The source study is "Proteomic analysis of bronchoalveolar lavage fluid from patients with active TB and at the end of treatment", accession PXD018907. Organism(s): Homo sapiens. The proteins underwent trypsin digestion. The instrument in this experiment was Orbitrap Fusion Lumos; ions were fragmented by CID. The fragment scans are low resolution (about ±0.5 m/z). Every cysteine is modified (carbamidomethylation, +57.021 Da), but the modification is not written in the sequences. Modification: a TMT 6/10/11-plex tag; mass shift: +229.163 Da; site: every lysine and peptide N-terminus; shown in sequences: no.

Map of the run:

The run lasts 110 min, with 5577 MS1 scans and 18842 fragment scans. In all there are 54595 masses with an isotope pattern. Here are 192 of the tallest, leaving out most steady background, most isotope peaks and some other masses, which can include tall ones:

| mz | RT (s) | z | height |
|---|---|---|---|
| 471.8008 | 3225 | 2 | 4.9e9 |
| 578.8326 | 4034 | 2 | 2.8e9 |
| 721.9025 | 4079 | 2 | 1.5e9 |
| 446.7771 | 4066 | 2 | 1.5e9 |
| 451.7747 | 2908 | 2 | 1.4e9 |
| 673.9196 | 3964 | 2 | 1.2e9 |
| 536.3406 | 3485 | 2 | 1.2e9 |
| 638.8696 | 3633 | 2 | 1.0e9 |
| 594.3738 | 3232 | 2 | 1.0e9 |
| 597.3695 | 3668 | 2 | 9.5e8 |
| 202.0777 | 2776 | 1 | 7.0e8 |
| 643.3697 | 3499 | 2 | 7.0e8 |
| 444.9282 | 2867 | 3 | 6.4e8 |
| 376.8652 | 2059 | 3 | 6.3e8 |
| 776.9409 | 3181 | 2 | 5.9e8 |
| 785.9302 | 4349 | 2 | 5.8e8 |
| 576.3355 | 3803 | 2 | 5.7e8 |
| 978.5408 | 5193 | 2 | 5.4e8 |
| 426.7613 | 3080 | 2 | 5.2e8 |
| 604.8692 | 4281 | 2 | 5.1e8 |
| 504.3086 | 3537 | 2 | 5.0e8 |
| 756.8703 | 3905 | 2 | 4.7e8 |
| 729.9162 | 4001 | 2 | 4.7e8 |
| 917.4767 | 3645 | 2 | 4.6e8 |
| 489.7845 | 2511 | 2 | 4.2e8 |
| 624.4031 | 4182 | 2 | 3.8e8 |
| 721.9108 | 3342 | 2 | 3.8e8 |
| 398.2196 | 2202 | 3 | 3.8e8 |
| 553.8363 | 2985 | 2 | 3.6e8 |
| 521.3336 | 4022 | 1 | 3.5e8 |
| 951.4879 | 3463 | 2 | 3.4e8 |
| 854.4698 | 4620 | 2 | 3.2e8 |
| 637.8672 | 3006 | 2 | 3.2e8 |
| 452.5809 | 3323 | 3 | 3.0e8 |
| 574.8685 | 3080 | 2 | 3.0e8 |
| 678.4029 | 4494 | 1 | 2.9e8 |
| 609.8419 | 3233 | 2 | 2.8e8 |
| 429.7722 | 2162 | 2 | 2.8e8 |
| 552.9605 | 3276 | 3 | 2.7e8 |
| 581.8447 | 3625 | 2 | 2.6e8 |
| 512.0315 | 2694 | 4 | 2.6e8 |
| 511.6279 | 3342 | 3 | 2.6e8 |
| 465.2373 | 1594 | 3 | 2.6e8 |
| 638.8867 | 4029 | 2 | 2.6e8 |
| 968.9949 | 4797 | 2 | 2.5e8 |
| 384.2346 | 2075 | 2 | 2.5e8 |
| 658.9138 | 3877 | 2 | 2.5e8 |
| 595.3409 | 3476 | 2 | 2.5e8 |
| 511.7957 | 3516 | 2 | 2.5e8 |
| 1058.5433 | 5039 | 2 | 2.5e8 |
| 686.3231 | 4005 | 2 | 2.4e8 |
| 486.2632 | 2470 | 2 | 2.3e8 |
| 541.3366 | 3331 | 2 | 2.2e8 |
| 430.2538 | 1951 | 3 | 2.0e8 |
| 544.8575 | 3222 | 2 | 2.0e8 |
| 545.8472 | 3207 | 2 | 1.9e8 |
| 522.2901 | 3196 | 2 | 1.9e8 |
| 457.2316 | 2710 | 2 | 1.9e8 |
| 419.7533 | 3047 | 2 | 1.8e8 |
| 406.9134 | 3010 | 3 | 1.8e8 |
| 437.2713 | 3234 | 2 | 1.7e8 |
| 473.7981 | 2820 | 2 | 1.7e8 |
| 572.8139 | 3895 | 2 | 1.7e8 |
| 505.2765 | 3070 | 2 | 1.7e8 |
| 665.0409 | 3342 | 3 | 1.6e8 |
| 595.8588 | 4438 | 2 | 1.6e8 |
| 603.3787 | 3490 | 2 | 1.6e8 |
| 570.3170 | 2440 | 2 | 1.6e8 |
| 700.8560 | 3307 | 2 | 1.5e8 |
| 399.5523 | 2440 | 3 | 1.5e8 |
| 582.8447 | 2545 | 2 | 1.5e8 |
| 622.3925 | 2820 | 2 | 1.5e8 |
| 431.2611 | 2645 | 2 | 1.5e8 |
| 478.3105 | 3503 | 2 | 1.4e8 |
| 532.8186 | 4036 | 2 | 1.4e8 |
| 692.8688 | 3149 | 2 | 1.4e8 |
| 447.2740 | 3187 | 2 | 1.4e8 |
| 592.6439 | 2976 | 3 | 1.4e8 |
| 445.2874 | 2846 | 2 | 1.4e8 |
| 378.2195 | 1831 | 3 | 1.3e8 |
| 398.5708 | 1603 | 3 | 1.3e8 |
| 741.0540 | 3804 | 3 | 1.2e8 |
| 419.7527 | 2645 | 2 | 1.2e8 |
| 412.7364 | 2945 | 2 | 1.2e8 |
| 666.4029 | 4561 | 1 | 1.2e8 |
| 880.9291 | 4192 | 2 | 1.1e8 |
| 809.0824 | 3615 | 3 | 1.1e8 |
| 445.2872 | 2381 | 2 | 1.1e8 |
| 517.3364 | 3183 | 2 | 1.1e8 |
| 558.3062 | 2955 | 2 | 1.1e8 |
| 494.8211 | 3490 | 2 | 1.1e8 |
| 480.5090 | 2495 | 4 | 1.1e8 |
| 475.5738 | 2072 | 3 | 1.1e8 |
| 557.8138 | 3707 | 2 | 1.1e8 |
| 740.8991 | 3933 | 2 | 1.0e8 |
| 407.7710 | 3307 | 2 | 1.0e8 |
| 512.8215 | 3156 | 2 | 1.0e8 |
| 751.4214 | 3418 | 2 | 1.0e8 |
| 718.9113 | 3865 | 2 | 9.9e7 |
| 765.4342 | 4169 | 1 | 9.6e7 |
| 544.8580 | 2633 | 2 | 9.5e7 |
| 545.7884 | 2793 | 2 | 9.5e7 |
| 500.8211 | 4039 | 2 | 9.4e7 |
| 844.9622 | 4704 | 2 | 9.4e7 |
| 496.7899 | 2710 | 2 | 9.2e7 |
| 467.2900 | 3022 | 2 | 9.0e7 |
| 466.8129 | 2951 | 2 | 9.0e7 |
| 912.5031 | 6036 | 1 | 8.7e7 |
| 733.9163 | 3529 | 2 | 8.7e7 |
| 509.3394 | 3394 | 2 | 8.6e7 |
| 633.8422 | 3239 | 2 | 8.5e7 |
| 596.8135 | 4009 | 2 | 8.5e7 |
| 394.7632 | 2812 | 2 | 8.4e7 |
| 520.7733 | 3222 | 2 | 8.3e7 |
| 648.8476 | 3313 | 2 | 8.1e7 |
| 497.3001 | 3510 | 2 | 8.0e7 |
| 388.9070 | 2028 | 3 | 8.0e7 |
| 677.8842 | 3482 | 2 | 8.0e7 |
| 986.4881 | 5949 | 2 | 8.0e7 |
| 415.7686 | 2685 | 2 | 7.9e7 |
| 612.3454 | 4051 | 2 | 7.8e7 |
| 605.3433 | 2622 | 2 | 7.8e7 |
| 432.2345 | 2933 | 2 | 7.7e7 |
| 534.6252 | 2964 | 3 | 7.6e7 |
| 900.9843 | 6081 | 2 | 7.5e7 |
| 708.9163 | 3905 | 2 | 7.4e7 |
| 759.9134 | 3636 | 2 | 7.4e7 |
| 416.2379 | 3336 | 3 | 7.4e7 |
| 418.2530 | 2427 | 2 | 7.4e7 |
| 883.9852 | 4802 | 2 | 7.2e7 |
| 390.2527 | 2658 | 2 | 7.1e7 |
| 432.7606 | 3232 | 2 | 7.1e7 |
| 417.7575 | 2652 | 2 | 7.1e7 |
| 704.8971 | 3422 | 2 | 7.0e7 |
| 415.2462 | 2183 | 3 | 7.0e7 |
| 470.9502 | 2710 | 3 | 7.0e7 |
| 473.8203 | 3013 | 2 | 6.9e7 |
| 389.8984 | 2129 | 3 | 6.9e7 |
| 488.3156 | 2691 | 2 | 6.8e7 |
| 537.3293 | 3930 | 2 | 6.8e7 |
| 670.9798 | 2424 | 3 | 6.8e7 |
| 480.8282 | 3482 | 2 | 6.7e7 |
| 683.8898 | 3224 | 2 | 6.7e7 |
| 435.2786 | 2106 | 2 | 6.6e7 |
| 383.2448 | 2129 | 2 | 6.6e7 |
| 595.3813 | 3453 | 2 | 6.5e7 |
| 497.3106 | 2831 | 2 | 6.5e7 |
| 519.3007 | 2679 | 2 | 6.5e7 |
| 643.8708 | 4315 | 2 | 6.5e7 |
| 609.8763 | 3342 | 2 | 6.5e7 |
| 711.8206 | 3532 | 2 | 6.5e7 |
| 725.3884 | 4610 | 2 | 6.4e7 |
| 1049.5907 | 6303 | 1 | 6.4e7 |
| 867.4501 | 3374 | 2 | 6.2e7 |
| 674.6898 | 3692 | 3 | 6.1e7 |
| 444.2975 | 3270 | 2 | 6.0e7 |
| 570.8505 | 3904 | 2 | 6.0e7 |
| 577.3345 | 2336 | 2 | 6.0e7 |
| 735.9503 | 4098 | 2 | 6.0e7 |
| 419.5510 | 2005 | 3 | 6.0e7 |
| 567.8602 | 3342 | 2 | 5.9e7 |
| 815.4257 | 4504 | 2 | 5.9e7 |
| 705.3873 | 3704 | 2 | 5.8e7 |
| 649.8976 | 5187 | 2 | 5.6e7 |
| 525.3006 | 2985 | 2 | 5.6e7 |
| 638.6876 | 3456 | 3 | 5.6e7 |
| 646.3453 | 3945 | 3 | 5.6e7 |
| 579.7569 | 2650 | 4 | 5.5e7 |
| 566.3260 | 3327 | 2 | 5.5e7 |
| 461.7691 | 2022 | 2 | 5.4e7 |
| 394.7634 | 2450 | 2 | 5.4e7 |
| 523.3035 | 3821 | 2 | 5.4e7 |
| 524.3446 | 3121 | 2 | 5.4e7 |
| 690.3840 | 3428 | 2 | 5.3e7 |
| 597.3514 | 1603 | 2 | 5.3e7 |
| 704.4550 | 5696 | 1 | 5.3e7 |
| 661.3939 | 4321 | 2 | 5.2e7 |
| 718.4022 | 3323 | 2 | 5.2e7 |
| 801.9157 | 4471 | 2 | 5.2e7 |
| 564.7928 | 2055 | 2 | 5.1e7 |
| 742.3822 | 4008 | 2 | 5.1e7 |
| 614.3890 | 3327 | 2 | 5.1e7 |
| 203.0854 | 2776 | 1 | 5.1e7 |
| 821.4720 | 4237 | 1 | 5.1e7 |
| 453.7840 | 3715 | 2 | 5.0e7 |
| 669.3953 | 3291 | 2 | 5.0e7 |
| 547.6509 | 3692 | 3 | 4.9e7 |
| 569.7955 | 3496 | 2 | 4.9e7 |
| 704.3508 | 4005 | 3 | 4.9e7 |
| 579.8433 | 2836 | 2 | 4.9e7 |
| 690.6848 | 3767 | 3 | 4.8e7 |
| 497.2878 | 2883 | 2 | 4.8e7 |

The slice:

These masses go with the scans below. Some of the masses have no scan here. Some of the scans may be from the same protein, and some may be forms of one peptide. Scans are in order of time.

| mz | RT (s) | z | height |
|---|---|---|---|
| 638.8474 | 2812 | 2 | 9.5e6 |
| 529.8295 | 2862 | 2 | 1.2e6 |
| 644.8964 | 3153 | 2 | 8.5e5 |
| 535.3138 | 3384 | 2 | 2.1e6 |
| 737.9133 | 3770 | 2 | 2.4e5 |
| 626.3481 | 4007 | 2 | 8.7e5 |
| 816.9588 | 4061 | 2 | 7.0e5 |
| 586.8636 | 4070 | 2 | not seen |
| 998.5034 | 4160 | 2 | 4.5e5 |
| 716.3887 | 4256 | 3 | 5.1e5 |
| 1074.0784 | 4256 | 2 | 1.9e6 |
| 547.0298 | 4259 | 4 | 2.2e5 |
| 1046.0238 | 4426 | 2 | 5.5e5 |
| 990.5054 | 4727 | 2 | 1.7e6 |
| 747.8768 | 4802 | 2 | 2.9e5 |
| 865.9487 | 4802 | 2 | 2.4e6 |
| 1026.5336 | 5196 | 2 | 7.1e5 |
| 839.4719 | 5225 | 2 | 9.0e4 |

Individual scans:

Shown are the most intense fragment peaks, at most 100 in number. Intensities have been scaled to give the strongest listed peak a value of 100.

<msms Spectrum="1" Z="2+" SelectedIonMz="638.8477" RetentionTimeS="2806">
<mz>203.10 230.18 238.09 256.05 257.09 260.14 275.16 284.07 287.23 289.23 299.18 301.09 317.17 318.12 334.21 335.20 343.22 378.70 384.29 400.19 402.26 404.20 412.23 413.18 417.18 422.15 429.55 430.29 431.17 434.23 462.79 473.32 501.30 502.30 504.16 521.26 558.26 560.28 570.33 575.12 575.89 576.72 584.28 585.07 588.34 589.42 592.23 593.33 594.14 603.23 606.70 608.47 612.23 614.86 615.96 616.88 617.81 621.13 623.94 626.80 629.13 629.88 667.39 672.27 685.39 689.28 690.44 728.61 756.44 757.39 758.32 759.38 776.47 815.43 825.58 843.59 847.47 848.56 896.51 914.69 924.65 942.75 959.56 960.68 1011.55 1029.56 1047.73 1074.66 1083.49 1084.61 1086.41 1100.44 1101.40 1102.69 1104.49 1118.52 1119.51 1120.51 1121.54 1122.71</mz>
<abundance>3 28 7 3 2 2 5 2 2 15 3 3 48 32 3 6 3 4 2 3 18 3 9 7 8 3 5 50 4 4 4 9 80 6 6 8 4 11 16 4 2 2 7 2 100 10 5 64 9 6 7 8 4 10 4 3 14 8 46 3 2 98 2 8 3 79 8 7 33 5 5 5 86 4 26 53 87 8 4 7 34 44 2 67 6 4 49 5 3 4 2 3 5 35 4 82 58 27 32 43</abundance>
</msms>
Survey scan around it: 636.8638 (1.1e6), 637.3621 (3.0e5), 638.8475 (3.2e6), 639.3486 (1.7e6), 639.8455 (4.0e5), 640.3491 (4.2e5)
Assigned peaks:
335.20 y(2) +CR
434.23 y(3) +V
521.26 y(4) +S
592.23 y(5) +A
689.28 y(6) +P
776.47 y(7) +S
847.47 y(8) +A
960.68 y(9) +L
317.17 b(1) +S
430.29 b(2) +L
501.30 b(3) +A
588.34 b(4) +S
685.39 b(5) +P
756.44 b(6) +A
843.59 b(7) +S
942.75 b(8) +V
1102.69 b(9) +C
417.18 y(3)-NH3
672.27 y(6)-NH3
758.32 y(7)-H2O
412.23 b(2)-H2O
570.33 b(4)-H2O
667.39 b(5)-H2O
825.58 b(7)-H2O
924.65 b(8)-H2O
1084.61 b(9)-H2O
289.23 a(1)
402.26 a(2)
473.32 a(3)
560.28 a(4)
629.88 precursor-H2O(2+)
431.17 b(2)+i
502.30 b(3)+i
589.42 b(4)+i
690.44 y(6)+i
757.39 b(6)+i
848.56 y(8)+i
Putative IDs:
1. SLASPASVCR: firm, 99%
From: Leukotriene A-4 hydrolase (LTA4H, P09960)

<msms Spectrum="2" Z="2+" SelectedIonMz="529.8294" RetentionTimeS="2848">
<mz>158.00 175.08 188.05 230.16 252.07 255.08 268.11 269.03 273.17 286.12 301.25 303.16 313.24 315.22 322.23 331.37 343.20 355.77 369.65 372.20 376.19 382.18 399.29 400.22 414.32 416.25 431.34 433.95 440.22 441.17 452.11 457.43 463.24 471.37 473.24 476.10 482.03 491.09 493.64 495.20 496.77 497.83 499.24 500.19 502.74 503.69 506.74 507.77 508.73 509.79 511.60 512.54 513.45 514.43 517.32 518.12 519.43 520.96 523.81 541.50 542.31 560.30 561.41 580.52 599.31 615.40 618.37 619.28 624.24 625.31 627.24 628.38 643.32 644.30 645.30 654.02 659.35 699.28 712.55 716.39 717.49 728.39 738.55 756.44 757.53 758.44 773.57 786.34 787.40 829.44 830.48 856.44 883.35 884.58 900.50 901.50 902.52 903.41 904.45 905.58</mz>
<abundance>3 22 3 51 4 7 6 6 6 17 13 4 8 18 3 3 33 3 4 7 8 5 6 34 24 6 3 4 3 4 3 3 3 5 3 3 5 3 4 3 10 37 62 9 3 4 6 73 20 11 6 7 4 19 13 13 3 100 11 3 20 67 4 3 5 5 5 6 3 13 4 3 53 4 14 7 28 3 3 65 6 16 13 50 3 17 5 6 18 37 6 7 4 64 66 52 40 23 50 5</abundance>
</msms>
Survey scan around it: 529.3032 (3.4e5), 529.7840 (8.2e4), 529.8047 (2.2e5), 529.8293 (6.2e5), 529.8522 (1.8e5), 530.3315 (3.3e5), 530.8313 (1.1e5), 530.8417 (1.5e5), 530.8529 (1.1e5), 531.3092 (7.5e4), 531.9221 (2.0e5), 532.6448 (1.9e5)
Assigned peaks:
175.08 y(1) +R
303.16 y(2) +Q
416.25 y(3) +L
517.32 y(4) +T
645.30 y(5) +Q
716.39 y(6) +A
343.20 b(1) +L
414.32 b(2) +A
542.31 b(3) +Q
643.32 b(4) +T
756.44 b(5) +L
884.58 b(6) +Q
286.12 y(2)-NH3
625.31 b(4)-H2O
315.22 a(1)
514.43 a(3)
615.40 a(4)
520.96 precursor-H2O(2+)
644.30 b(4)+i
717.49 y(6)+i
757.53 b(5)+i
Putative IDs:
1. LAQTLQR: firm, 99%
From: Leukotriene A-4 hydrolase (LTA4H, P09960)

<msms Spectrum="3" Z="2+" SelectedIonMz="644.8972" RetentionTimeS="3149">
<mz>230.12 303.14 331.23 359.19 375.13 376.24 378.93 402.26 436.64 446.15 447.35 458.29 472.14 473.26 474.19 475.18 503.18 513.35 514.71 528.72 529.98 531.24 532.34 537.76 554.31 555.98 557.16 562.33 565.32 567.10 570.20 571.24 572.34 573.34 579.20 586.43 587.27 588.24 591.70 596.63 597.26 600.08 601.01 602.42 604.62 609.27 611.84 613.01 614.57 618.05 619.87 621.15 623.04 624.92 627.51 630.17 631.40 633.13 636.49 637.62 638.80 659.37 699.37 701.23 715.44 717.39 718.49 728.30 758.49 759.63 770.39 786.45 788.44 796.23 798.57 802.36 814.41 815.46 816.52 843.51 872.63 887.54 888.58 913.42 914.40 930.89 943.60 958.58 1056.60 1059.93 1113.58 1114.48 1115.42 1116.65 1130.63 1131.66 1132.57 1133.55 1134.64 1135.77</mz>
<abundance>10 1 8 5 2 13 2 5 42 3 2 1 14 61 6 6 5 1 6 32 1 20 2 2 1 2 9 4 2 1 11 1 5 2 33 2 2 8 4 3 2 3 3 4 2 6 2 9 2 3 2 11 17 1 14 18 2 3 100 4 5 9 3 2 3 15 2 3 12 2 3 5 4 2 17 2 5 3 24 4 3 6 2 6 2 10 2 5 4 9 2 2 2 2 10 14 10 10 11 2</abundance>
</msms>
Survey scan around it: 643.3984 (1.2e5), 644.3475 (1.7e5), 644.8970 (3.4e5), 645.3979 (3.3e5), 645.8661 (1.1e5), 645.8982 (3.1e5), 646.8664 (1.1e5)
Assigned peaks:
376.24 y(1) +K
473.26 y(2) +P
572.34 y(3) +V
659.37 y(4) +S
758.49 y(5) +V
887.54 y(6) +E
958.58 y(7) +A
331.23 b(1) +T
402.26 b(2) +A
531.24 b(3) +E
717.39 b(5) +VS
816.52 b(6) +V
913.42 b(7) +P
359.19 y(1)-NH3
699.37 b(5)-H2O
503.18 a(3)
788.44 a(6)
474.19 y(2)+i
532.34 b(3)+i
573.34 y(3)+i
718.49 b(5)+i
759.63 y(5)+i
888.58 y(6)+i
914.40 b(7)+i
Putative IDs:
1. TAEVSVPK: firm, 99%
From: Leukotriene A-4 hydrolase (LTA4H, P09960)

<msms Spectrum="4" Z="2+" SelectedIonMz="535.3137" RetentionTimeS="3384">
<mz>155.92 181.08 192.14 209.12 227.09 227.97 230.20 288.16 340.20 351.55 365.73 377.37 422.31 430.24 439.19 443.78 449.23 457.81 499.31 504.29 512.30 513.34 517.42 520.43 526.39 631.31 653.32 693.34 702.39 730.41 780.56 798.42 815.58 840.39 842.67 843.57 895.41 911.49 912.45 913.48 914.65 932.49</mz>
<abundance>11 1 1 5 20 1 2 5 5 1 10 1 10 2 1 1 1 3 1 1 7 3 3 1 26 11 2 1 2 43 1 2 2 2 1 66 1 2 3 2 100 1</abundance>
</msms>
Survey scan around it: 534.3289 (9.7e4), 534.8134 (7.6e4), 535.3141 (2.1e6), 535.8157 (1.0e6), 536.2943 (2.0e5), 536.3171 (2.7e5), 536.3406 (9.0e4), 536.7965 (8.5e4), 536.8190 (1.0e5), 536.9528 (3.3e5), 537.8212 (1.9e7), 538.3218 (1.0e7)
Assigned peaks:
155.92 y(1) +H
227.09 y(2) +A
340.20 y(3) +I
517.42 b(3) +SLS
631.31 b(4) +N
730.41 b(5) +V
843.57 b(6) +I
914.65 b(7) +A
209.12 y(2)-H2O
702.39 a(5)
815.58 a(6)
526.39 precursor-H2O(2+)
Putative IDs:
1. SLSNVIAH: firm, 99%
From: Leukotriene A-4 hydrolase (LTA4H, P09960)

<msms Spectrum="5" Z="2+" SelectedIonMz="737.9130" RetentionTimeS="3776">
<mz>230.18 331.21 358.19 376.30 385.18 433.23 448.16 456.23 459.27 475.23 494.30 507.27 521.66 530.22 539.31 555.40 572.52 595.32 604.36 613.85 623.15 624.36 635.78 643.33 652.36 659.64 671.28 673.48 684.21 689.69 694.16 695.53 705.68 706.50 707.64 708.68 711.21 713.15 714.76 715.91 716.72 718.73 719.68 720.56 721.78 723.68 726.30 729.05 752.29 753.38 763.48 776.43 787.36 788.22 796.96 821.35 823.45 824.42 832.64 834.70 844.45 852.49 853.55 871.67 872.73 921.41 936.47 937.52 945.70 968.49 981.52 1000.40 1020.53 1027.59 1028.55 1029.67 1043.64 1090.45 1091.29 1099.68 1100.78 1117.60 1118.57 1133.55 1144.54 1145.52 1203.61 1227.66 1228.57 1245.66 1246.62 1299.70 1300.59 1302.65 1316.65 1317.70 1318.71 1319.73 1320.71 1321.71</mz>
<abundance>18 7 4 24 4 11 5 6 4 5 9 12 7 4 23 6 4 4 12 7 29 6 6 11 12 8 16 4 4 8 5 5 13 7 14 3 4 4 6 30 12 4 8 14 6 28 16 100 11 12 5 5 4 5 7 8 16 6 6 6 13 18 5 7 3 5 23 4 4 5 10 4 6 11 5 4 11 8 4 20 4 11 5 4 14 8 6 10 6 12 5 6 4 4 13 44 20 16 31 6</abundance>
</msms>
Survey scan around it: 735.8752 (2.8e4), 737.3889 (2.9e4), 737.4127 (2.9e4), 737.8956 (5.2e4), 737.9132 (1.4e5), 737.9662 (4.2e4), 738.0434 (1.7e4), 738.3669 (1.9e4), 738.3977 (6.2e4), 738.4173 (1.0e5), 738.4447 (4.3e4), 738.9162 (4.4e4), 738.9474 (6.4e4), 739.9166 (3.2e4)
Assigned peaks:
376.30 y(1) +K
539.31 y(2) +Y
652.36 y(3) +L
723.68 y(4) +A
852.49 y(5) +E
981.52 y(6) +E
1144.54 y(7) +Y
331.21 b(1) +T
494.30 b(2) +Y
623.15 b(3) +E
752.29 b(4) +E
823.45 b(5) +A
936.47 b(6) +L
1099.68 b(7) +Y
358.19 y(1)-H2O
595.32 a(3)
729.05 precursor-H2O(2+)
824.42 b(5)+i
853.55 y(5)+i
937.52 b(6)+i
1100.78 b(7)+i
1145.52 y(7)+i
Putative IDs:
1. TYEEALYK: firm, 99%
From: Anterior gradient protein 2 homolog (AGR2, O95994)

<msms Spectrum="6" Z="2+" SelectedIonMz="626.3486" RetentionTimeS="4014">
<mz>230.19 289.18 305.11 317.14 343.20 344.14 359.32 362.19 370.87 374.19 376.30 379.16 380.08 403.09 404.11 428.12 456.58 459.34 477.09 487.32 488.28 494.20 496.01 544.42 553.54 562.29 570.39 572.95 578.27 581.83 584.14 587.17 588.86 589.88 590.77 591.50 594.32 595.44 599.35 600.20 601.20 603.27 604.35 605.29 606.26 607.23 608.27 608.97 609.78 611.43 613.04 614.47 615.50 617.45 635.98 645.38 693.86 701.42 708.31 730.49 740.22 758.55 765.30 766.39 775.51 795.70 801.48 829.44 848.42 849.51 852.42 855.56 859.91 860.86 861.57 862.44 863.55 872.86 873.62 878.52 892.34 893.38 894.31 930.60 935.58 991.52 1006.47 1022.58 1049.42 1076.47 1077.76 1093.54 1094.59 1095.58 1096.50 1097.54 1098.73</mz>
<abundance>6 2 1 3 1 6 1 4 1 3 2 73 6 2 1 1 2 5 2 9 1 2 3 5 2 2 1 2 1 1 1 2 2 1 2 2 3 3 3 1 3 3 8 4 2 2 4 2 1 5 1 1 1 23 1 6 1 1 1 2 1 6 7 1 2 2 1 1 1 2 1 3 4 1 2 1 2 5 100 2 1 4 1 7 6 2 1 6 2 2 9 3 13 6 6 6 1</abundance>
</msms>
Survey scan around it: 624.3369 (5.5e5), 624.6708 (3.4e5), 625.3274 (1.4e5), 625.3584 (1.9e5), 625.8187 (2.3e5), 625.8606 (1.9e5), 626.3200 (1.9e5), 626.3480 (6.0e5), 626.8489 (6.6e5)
Assigned peaks:
379.16 y(3) +GFR
935.58 y(9)
317.14 b(1) +S
487.32 b(3) +GI
544.42 b(4) +G
645.38 b(5) +T
758.55 b(6) +L
873.62 b(7) +D
930.60 b(8) +G
1077.76 b(9) +F
362.19 y(3)-NH3
855.56 b(7)-H2O
617.45 precursor-H2O(2+)
380.08 y(3)+i
488.28 b(3)+i
Putative IDs:
1. SGIGTLDGFR: firm, 99%
From: Fibrinogen alpha chain (FGA, P02671)

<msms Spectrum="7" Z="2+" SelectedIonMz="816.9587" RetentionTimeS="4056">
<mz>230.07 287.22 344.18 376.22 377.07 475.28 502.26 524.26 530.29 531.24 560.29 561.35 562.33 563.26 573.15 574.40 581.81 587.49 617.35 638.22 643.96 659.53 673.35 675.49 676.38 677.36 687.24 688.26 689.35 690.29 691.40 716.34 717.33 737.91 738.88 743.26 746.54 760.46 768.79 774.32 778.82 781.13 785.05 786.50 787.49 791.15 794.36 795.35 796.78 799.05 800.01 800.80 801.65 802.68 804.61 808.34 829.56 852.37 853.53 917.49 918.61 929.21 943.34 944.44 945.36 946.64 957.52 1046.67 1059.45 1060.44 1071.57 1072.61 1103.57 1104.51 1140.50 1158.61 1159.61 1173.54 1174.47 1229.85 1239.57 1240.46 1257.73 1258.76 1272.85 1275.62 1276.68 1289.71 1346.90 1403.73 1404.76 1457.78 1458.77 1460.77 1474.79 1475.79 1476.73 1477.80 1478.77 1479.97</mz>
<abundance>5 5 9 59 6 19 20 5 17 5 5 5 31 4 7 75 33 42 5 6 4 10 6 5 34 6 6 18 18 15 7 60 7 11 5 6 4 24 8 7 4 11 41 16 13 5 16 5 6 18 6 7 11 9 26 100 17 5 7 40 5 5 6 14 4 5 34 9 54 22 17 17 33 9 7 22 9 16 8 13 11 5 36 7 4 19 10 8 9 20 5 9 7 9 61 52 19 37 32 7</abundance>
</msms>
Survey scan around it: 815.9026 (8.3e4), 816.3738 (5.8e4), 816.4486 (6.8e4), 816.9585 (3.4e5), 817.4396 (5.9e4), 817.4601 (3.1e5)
Assigned peaks:
376.22 y(1) +K
475.28 y(2) +V
562.33 y(3) +S
676.38 y(4) +N
804.61 y(5) +Q
917.49 y(6) +L
1046.67 y(7) +E
1103.57 y(8) +G
1289.71 y(9) +W
287.22 b(1) +G
344.18 b(2) +G
530.29 b(3) +W
587.49 b(4) +G
716.34 b(5) +E
829.56 b(6) +L
957.52 b(7) +Q
1071.57 b(8) +N
1158.61 b(9) +S
1257.73 b(10) +V
786.50 y(5)-H2O
1140.50 b(9)-H2O
1239.57 b(10)-H2O
502.26 a(3)
808.34 precursor-H2O(2+)
377.07 y(1)+i
531.24 b(3)+i
563.26 y(3)+i
677.36 y(4)+i
717.33 b(5)+i
918.61 y(6)+i
1104.51 y(8)+i
1159.61 b(9)+i
1240.46 b(10)-H2O+i
1258.76 b(10)+i
Putative IDs:
1. GGWGELQNSVK: firm, 99%
From: Leukotriene A-4 hydrolase (LTA4H, P09960)

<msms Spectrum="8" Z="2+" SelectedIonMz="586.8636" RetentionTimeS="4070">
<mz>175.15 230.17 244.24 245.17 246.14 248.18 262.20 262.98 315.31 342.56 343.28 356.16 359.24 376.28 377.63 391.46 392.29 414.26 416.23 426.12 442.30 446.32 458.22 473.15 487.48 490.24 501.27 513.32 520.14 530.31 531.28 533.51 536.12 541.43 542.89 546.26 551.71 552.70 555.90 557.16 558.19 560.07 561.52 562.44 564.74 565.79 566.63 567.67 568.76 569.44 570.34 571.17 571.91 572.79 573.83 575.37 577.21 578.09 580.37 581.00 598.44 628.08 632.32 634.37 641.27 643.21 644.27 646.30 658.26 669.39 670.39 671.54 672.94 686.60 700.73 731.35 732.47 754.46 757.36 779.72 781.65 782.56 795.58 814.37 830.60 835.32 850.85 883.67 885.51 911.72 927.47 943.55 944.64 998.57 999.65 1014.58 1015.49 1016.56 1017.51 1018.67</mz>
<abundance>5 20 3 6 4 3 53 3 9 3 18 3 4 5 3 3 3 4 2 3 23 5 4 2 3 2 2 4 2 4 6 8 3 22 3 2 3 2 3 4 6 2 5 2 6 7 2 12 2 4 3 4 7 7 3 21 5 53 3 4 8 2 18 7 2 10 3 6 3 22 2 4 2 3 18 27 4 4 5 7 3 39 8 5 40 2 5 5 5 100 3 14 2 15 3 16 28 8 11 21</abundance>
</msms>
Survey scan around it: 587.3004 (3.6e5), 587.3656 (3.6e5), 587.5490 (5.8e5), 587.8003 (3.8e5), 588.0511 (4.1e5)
Assigned peaks:
175.15 y(1) +R
262.20 y(2) +S
575.37 y(5) +ALE
632.32 y(6) +G
731.35 y(7) +V
830.60 y(8) +V
343.28 b(1) +L
442.30 b(2) +V
541.43 b(3) +V
598.44 b(4) +G
669.39 b(5) +A
782.56 b(6) +L
911.72 b(7) +E
998.57 b(8) +S
245.17 y(2)-NH3
315.31 a(1)
414.26 a(2)
513.32 a(3)
578.09 precursor-H2O(2+)
670.39 b(5)+i
732.47 y(7)+i
999.65 b(8)+i
Putative IDs:
1. LVVGALESR: firm, 99%
From: Leukotriene A-4 hydrolase (LTA4H, P09960)

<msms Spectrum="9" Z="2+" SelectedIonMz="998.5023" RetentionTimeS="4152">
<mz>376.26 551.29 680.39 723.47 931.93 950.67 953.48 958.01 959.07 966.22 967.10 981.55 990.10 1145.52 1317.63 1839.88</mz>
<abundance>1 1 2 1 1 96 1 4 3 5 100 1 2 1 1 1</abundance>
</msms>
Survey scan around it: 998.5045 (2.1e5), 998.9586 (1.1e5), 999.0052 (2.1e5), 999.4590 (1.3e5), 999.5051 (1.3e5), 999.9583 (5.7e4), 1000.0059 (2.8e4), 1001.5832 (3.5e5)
Assigned peaks:
376.26 y(1) +K
723.47 y(4) +SM[+15.9949]L
953.48 y(6) +TE
551.29 b(3) +SAY
680.39 b(4) +E
Putative IDs:
1. SAYEFSETESM[+15.9949]LK: good, 90%
From: Leukotriene A-4 hydrolase (LTA4H, P09960)

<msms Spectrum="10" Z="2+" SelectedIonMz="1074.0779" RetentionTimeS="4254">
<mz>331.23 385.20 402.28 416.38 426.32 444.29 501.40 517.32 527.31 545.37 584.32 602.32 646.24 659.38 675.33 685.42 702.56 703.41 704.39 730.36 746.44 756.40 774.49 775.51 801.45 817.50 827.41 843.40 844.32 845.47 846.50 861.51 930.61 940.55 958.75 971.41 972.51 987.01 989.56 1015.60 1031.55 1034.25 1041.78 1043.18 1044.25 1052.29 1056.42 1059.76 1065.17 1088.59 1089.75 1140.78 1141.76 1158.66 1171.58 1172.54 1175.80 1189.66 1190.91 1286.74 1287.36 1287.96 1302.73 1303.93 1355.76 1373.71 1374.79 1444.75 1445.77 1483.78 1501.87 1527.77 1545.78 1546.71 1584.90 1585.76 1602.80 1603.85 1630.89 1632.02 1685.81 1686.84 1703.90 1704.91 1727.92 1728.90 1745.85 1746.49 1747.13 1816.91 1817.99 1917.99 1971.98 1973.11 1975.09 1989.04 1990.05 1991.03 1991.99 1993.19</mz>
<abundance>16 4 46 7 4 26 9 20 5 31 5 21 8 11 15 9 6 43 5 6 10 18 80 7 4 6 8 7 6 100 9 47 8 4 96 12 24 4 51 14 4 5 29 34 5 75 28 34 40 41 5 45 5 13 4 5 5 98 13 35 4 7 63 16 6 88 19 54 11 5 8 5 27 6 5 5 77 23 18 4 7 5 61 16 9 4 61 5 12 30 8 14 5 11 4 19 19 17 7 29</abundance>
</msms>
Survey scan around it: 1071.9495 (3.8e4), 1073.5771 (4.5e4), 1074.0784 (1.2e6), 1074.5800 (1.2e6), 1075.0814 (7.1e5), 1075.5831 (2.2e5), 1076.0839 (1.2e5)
Assigned peaks:
402.28 y(3) +NLR
517.32 y(4) +D
646.24 y(5) +E
861.51 y(7) +SQ
989.56 y(8) +Q
1088.59 y(9) +V
1189.66 y(10) +T
1302.73 y(11) +L
1373.71 y(12) +A
1444.75 y(13) +A
1545.78 y(14) +T
1602.80 y(15) +G
1703.90 y(16) +T
1816.91 y(17) +L
331.23 b(1) +T
444.29 b(2) +L
545.37 b(3) +T
602.32 b(4) +G
703.41 b(5) +T
845.47 b(7) +AA
958.75 b(8) +L
1059.76 b(9) +T
1158.66 b(10) +V
1286.74 b(11) +Q
1501.87 b(13) +SQ
1630.89 b(14) +E
1745.85 b(15) +D
1973.11 b(17) +NL
385.20 y(3)-NH3
843.40 y(7)-H2O
971.41 y(8)-H2O
972.51 y(8)-NH3
1171.58 y(10)-H2O
1172.54 y(10)-NH3
1527.77 y(14)-H2O
1584.90 y(15)-H2O
1685.81 y(16)-H2O
426.32 b(2)-H2O
527.31 b(3)-H2O
584.32 b(4)-H2O
685.42 b(5)-H2O
827.41 b(7)-H2O
940.55 b(8)-H2O
1041.78 b(9)-H2O
1140.78 b(10)-H2O
1483.78 b(13)-H2O
1727.92 b(15)-H2O
416.38 a(2)
746.44 a(6)
817.50 a(7)
930.61 a(8)
756.40 y(6)-H2O or b(6)-H2O
774.49 b(6) or y(6)
1065.17 precursor-H2O(2+)
704.39 b(5)+i
846.50 b(7)+i
1089.75 y(9)+i
1141.76 b(10)-H2O+i
1374.79 y(12)+i
1445.77 y(13)+i
1546.71 y(14)+i
1603.85 y(15)+i
1632.02 b(14)+i
1704.91 y(16)+i
1817.99 y(17)+i
Putative IDs:
1. TLTGTAALTVQSQEDNLR: firm, 99%
From: Leukotriene A-4 hydrolase (LTA4H, P09960)

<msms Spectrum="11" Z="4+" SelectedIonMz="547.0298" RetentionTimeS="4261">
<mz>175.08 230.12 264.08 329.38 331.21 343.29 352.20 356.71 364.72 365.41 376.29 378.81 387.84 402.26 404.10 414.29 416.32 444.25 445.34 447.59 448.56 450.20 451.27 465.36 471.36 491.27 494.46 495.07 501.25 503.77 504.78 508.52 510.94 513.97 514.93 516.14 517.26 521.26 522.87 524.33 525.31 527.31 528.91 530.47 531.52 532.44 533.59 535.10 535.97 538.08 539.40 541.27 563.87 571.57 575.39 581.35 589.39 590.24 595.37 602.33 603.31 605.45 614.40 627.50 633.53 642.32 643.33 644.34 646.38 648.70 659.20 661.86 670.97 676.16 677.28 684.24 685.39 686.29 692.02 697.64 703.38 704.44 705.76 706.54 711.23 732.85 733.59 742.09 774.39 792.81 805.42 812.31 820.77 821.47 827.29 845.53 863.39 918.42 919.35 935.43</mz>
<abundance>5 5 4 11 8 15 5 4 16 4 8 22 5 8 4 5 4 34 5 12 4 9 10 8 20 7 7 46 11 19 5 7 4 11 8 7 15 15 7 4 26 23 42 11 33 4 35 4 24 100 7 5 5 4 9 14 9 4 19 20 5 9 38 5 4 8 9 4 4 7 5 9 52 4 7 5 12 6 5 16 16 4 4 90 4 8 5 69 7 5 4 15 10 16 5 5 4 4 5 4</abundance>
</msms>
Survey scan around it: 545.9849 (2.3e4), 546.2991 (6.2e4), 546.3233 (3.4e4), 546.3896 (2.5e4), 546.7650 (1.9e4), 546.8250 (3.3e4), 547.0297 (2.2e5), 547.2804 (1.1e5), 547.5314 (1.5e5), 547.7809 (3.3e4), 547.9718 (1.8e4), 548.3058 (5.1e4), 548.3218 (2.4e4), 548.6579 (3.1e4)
Relative to scan 10, the neutral mass is about 37.95 Da heavier. Recurring here: scan 10's b(1), b(2), b(4), b(5), b(7), y(3) and y(4). Shifted by that mass: that scan's y(5) to 684.24.
Assigned peaks:
175.08 y(1) +R
402.26 y(3) +NL
517.26 y(4) +D
684.24 y(5) +E[+37.9469]
812.31 y(6) +Q
450.20 y(7)(2+) +S
614.40 y(10)(2+) +TVQ
670.97 y(11)(2+) +L
706.54 y(12)(2+) +A
742.09 y(13)(2+) +A
820.77 y(15)(2+) +GT
331.21 b(1) +T
444.25 b(2) +L
602.33 b(4) +TG
703.38 b(5) +T
774.39 b(6) +A
845.53 b(7) +A
530.47 b(9)(2+) +LT
732.85 y(13)-H2O(2+)
527.31 b(3)-H2O
685.39 b(5)-H2O
521.26 b(9)-H2O(2+)
416.32 a(2)
445.34 b(2)+i
603.31 b(4)+i
686.29 b(5)-H2O+i
704.44 b(5)+i
Putative IDs:
1. TLTGTAALTVQSQEDNLR with a calcium ion in place of two protons (+37.947 Da); the site is not settled: good, 90%
From: Leukotriene A-4 hydrolase (LTA4H, P09960)

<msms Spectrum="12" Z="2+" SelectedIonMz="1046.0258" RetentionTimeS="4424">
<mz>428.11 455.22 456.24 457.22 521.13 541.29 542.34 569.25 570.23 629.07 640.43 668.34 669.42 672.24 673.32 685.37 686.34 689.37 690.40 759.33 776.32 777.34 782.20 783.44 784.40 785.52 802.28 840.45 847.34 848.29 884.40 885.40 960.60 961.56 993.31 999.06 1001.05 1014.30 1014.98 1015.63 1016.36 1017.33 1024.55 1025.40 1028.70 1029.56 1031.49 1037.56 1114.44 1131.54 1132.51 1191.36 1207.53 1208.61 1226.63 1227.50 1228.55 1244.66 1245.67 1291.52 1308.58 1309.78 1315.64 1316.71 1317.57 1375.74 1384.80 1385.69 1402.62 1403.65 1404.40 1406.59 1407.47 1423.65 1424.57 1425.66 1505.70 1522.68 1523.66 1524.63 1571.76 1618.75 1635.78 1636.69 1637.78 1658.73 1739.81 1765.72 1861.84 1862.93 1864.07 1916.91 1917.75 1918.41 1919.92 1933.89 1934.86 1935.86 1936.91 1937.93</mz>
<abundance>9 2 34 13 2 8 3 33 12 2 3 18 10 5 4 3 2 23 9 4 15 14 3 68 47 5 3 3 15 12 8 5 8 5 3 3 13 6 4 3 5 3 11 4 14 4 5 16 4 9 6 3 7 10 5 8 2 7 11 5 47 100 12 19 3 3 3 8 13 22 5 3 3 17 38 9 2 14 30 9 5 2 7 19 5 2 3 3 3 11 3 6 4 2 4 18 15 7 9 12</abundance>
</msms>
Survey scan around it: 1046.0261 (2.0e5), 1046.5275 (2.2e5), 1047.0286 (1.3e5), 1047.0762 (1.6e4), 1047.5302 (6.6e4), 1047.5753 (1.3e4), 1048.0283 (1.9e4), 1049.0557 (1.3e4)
Compared with scan 1, the neutral mass is about 814.36 Da heavier. Recurring here: scan 1's y(4), y(6), y(7), y(8) and y(9). Moved by the same mass: scan 1's b(1) to 1131.54 (b(8) here), b(2) to 1244.66 (b(9) here), b(3) to 1315.64 (b(10) here), b(4) to 1402.62 (b(11) here), b(9) to 1916.91 (b(16) here).
Assigned peaks:
521.13 y(4)
689.37 y(6) +PA
776.32 y(7) +S
847.34 y(8) +A
960.60 y(9) +L
1207.53 y(11) +CS
1308.58 y(12) +T
1423.65 y(13) +D
1522.68 y(14) +V
1635.78 y(15) +I
456.24 b(2) +PE
569.25 b(3) +I
668.34 b(4) +V
783.44 b(5) +D
884.40 b(6) +T
1131.54 b(8) +CS
1244.66 b(9) +L
1315.64 b(10) +A
1402.62 b(11) +S
1916.91 b(16)
672.24 y(6)-NH3
759.33 y(7)-NH3
1291.52 y(12)-NH3
1406.59 y(13)-NH3
1505.70 y(14)-NH3
1618.75 y(15)-NH3
1226.63 b(9)-H2O
1384.80 b(11)-H2O
428.11 a(2)
541.29 a(3)
640.43 a(4)
457.22 b(2)+i
570.23 b(3)+i
669.42 b(4)+i
690.40 y(6)+i
885.40 b(6)+i
961.56 y(9)+i
1132.51 b(8)+i
1407.47 y(13)-NH3+i
1917.75 b(16)+i
Putative IDs:
1. PEIVDTCSLASPASVCR: firm, 99%
From: Leukotriene A-4 hydrolase (LTA4H, P09960)

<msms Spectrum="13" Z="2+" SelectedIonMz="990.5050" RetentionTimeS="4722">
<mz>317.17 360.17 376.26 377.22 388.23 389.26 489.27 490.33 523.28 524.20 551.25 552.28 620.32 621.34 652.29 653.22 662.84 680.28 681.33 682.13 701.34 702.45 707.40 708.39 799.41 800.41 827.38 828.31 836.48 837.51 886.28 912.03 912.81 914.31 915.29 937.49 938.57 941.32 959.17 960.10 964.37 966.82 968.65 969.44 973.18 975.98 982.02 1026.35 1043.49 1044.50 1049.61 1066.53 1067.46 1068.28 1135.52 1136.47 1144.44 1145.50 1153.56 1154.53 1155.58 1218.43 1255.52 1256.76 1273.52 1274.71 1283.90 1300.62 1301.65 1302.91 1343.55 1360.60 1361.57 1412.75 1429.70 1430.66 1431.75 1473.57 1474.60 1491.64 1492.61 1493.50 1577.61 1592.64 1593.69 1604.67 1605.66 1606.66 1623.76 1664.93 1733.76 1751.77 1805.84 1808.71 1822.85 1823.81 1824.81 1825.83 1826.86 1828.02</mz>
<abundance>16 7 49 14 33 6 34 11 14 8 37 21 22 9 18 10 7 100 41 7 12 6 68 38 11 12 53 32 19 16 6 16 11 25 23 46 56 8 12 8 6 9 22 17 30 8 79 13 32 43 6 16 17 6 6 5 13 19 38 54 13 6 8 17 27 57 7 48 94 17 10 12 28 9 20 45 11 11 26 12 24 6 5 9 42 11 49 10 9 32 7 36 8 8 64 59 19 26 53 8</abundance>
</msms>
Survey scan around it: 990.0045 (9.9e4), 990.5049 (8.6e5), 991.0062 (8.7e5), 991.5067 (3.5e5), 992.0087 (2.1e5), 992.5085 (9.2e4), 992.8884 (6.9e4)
Against scan 9, the neutral mass is about 15.99 Da lighter. The peaks in common include that scan's b(3), b(4) and y(1). Moved by the same mass: that scan's y(4) to 707.40, y(6) to 937.49.
Assigned peaks:
376.26 y(1) +K
489.27 y(2) +L
620.32 y(3) +M
707.40 y(4) +S
836.48 y(5) +E
937.49 y(6) +T
1066.53 y(7) +E
1153.56 y(8) +S
1300.62 y(9) +F
1429.70 y(10) +E
1592.64 y(11) +Y
317.17 b(1) +S
388.23 b(2) +A
551.25 b(3) +Y
680.28 b(4) +E
827.38 b(5) +F
914.31 b(6) +S
1043.49 b(7) +E
1144.44 b(8) +T
1273.52 b(9) +E
1360.60 b(10) +S
1491.64 b(11) +M
1604.67 b(12) +L
1049.61 y(7)-NH3
1135.52 y(8)-H2O
1255.52 b(9)-H2O
1473.57 b(11)-H2O
360.17 a(2)
523.28 a(3)
652.29 a(4)
799.41 a(5)
377.22 y(1)+i
389.26 b(2)+i
490.33 y(2)+i
621.34 y(3)+i
681.33 b(4)+i
708.39 y(4)+i
828.31 b(5)+i
Putative IDs:
1. SAYEFSETESMLK: firm, 99%
From: Leukotriene A-4 hydrolase (LTA4H, P09960)

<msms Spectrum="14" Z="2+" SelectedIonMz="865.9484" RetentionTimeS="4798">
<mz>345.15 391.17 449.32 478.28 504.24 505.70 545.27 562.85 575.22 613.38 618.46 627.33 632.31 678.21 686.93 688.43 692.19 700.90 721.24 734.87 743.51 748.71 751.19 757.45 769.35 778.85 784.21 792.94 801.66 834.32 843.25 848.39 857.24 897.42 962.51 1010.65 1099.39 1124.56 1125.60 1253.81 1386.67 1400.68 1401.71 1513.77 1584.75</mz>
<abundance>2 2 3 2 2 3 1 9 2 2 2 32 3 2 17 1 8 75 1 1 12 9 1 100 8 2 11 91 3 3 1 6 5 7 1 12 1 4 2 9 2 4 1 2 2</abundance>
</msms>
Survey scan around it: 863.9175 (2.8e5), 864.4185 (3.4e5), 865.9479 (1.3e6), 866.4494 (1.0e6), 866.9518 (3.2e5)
Assigned peaks:
478.28 y(4)
834.32 y(7) +LNE
345.15 b(1) +D
545.27 b(3) +LS
632.31 b(4) +S
769.35 b(5) +H
897.42 b(6) +Q
449.32 b(6)(2+)
1010.65 b(7) +L
505.70 b(7)(2+)
1124.56 b(8) +N
562.85 b(8)(2+)
627.33 b(9)(2+) +E
1400.68 b(10) +F
700.90 b(10)(2+)
1513.77 b(11) +L
757.45 b(11)(2+)
1584.75 b(12) +A
792.94 b(12)(2+)
748.71 b(11)-H2O(2+) or b(11)-NH3(2+)
1125.60 b(8)+i
1401.71 b(10)+i
Putative IDs:
1. DLSSHQLNEFLAQ: firm, 99%
From: Leukotriene A-4 hydrolase (LTA4H, P09960)

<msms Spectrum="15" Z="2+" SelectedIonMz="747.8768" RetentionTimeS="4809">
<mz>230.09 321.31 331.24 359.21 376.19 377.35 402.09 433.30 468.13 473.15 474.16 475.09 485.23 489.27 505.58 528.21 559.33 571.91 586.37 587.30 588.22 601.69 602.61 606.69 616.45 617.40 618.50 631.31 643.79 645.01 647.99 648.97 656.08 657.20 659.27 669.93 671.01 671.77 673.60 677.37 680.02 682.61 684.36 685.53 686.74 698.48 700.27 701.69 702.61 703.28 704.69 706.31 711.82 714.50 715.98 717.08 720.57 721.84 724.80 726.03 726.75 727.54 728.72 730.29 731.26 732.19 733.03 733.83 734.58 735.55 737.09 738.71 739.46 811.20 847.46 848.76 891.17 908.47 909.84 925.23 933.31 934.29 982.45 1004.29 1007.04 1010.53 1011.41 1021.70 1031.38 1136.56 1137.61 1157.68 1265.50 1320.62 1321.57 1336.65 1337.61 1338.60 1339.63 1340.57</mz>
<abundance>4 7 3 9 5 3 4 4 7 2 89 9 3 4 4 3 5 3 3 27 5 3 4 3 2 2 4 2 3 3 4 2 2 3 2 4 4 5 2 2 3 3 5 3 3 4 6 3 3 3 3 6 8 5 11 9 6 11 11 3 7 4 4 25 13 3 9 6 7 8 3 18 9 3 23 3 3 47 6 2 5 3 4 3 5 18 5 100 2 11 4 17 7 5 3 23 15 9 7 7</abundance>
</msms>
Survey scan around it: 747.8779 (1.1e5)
Assigned peaks:
485.23 y(3) +FYR
908.47 y(6) +PYY
1021.70 y(7) +I
1136.56 y(8) +D
359.21 b(1) +E
474.16 b(2) +D
587.30 b(3) +I
684.36 b(4) +P
847.46 b(5) +Y
1010.53 b(6) +Y
1157.68 b(7) +F
1320.62 b(8) +Y
631.31 y(4)-NH3
331.24 a(1)
559.33 a(3)
738.71 precursor-H2O(2+)
475.09 b(2)+i
588.22 b(3)+i
1011.41 b(6)+i
1137.61 y(8)+i
1321.57 b(8)+i
Putative IDs:
1. EDIPYYFYR: firm, 99%
From: Polyunsaturated fatty acid 5-lipoxygenase (ALOX5, P09917)

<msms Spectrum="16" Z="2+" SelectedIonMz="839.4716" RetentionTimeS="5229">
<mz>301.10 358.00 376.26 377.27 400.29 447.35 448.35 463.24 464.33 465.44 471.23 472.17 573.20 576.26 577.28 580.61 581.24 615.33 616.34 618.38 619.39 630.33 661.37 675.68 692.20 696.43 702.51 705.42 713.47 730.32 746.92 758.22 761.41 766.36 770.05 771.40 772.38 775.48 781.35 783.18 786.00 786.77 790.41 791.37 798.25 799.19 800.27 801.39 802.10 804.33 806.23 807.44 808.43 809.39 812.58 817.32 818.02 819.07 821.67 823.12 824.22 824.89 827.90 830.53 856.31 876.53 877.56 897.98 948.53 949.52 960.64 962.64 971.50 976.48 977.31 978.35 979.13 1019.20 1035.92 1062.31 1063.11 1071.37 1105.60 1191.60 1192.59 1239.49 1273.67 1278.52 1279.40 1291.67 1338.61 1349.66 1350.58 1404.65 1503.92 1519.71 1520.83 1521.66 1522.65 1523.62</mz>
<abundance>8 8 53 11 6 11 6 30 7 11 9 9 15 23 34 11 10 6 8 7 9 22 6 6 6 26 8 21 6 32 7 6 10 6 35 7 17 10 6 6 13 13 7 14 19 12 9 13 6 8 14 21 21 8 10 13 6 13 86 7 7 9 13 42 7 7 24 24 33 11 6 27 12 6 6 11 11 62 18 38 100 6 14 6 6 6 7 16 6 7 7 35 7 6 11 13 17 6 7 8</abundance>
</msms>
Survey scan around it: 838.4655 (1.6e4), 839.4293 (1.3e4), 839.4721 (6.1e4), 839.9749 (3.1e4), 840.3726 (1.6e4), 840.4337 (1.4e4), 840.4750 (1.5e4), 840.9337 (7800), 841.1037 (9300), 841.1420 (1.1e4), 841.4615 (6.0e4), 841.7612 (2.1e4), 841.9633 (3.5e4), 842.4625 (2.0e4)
Assigned peaks:
573.20 y(5)
801.39 y(7) +VE
948.53 y(8) +F
1191.60 y(10) +QD
1278.52 y(11) +S
1349.66 y(12) +A
400.29 b(2) +VA
615.33 b(4) +SQ
730.32 b(5) +D
877.56 b(6) +F
976.48 b(7) +V
1105.60 b(8) +E
1192.59 b(9) +S
1291.67 b(10) +V
1404.65 b(11) +L
1503.92 b(12) +V
713.47 b(5)-NH3
1273.67 b(10)-H2O
301.10 a(1)
830.53 precursor-H2O(2+)
949.52 y(8)+i
1279.40 y(11)+i
1350.58 y(12)+i
Putative IDs:
1. VASQDFVESVLVR: firm, 99%
From: Target of Myb1 membrane trafficking protein (TOM1, O60784)

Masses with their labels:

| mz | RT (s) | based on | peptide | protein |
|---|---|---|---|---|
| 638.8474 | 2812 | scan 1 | SLASPASVCR | LTA4H |
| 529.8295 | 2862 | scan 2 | LAQTLQR | LTA4H |
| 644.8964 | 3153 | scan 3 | TAEVSVPK | LTA4H |
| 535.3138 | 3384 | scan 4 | SLSNVIAH | LTA4H |
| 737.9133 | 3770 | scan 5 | TYEEALYK | AGR2 |
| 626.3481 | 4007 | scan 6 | SGIGTLDGFR | FGA |
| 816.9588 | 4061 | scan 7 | GGWGELQNSVK | LTA4H |
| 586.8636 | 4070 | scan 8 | LVVGALESR | LTA4H |
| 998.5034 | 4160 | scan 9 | SAYEFSETESM[+15.9949]LK | LTA4H |
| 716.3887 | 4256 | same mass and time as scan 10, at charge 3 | TLTGTAALTVQSQEDNLR | LTA4H |
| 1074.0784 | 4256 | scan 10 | TLTGTAALTVQSQEDNLR | LTA4H |
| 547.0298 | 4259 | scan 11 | TLTGTAALTVQSQEDNLR + a calcium ion in place of two protons (+37.947 Da) (site open) | LTA4H |
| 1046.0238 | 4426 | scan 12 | PEIVDTCSLASPASVCR | LTA4H |
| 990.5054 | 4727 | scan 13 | SAYEFSETESMLK | LTA4H |
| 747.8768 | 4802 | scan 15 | EDIPYYFYR | ALOX5 |
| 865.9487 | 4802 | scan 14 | DLSSHQLNEFLAQ | LTA4H |
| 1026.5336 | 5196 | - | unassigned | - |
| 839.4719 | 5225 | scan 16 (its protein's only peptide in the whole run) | VASQDFVESVLVR | TOM1 (rests on one peptide) |

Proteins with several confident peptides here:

- Scans 1, 2, 3, 4, 7, 8, 9, 10, 11, 12, 13 and 14: 10 peptides of Leukotriene A-4 hydrolase (LTA4H, P09960). These scans cover residues 2-18, 34-51, 158-165, 205-213, 231-243, 289-296, 345-355 and 494-510 of its 611 residues.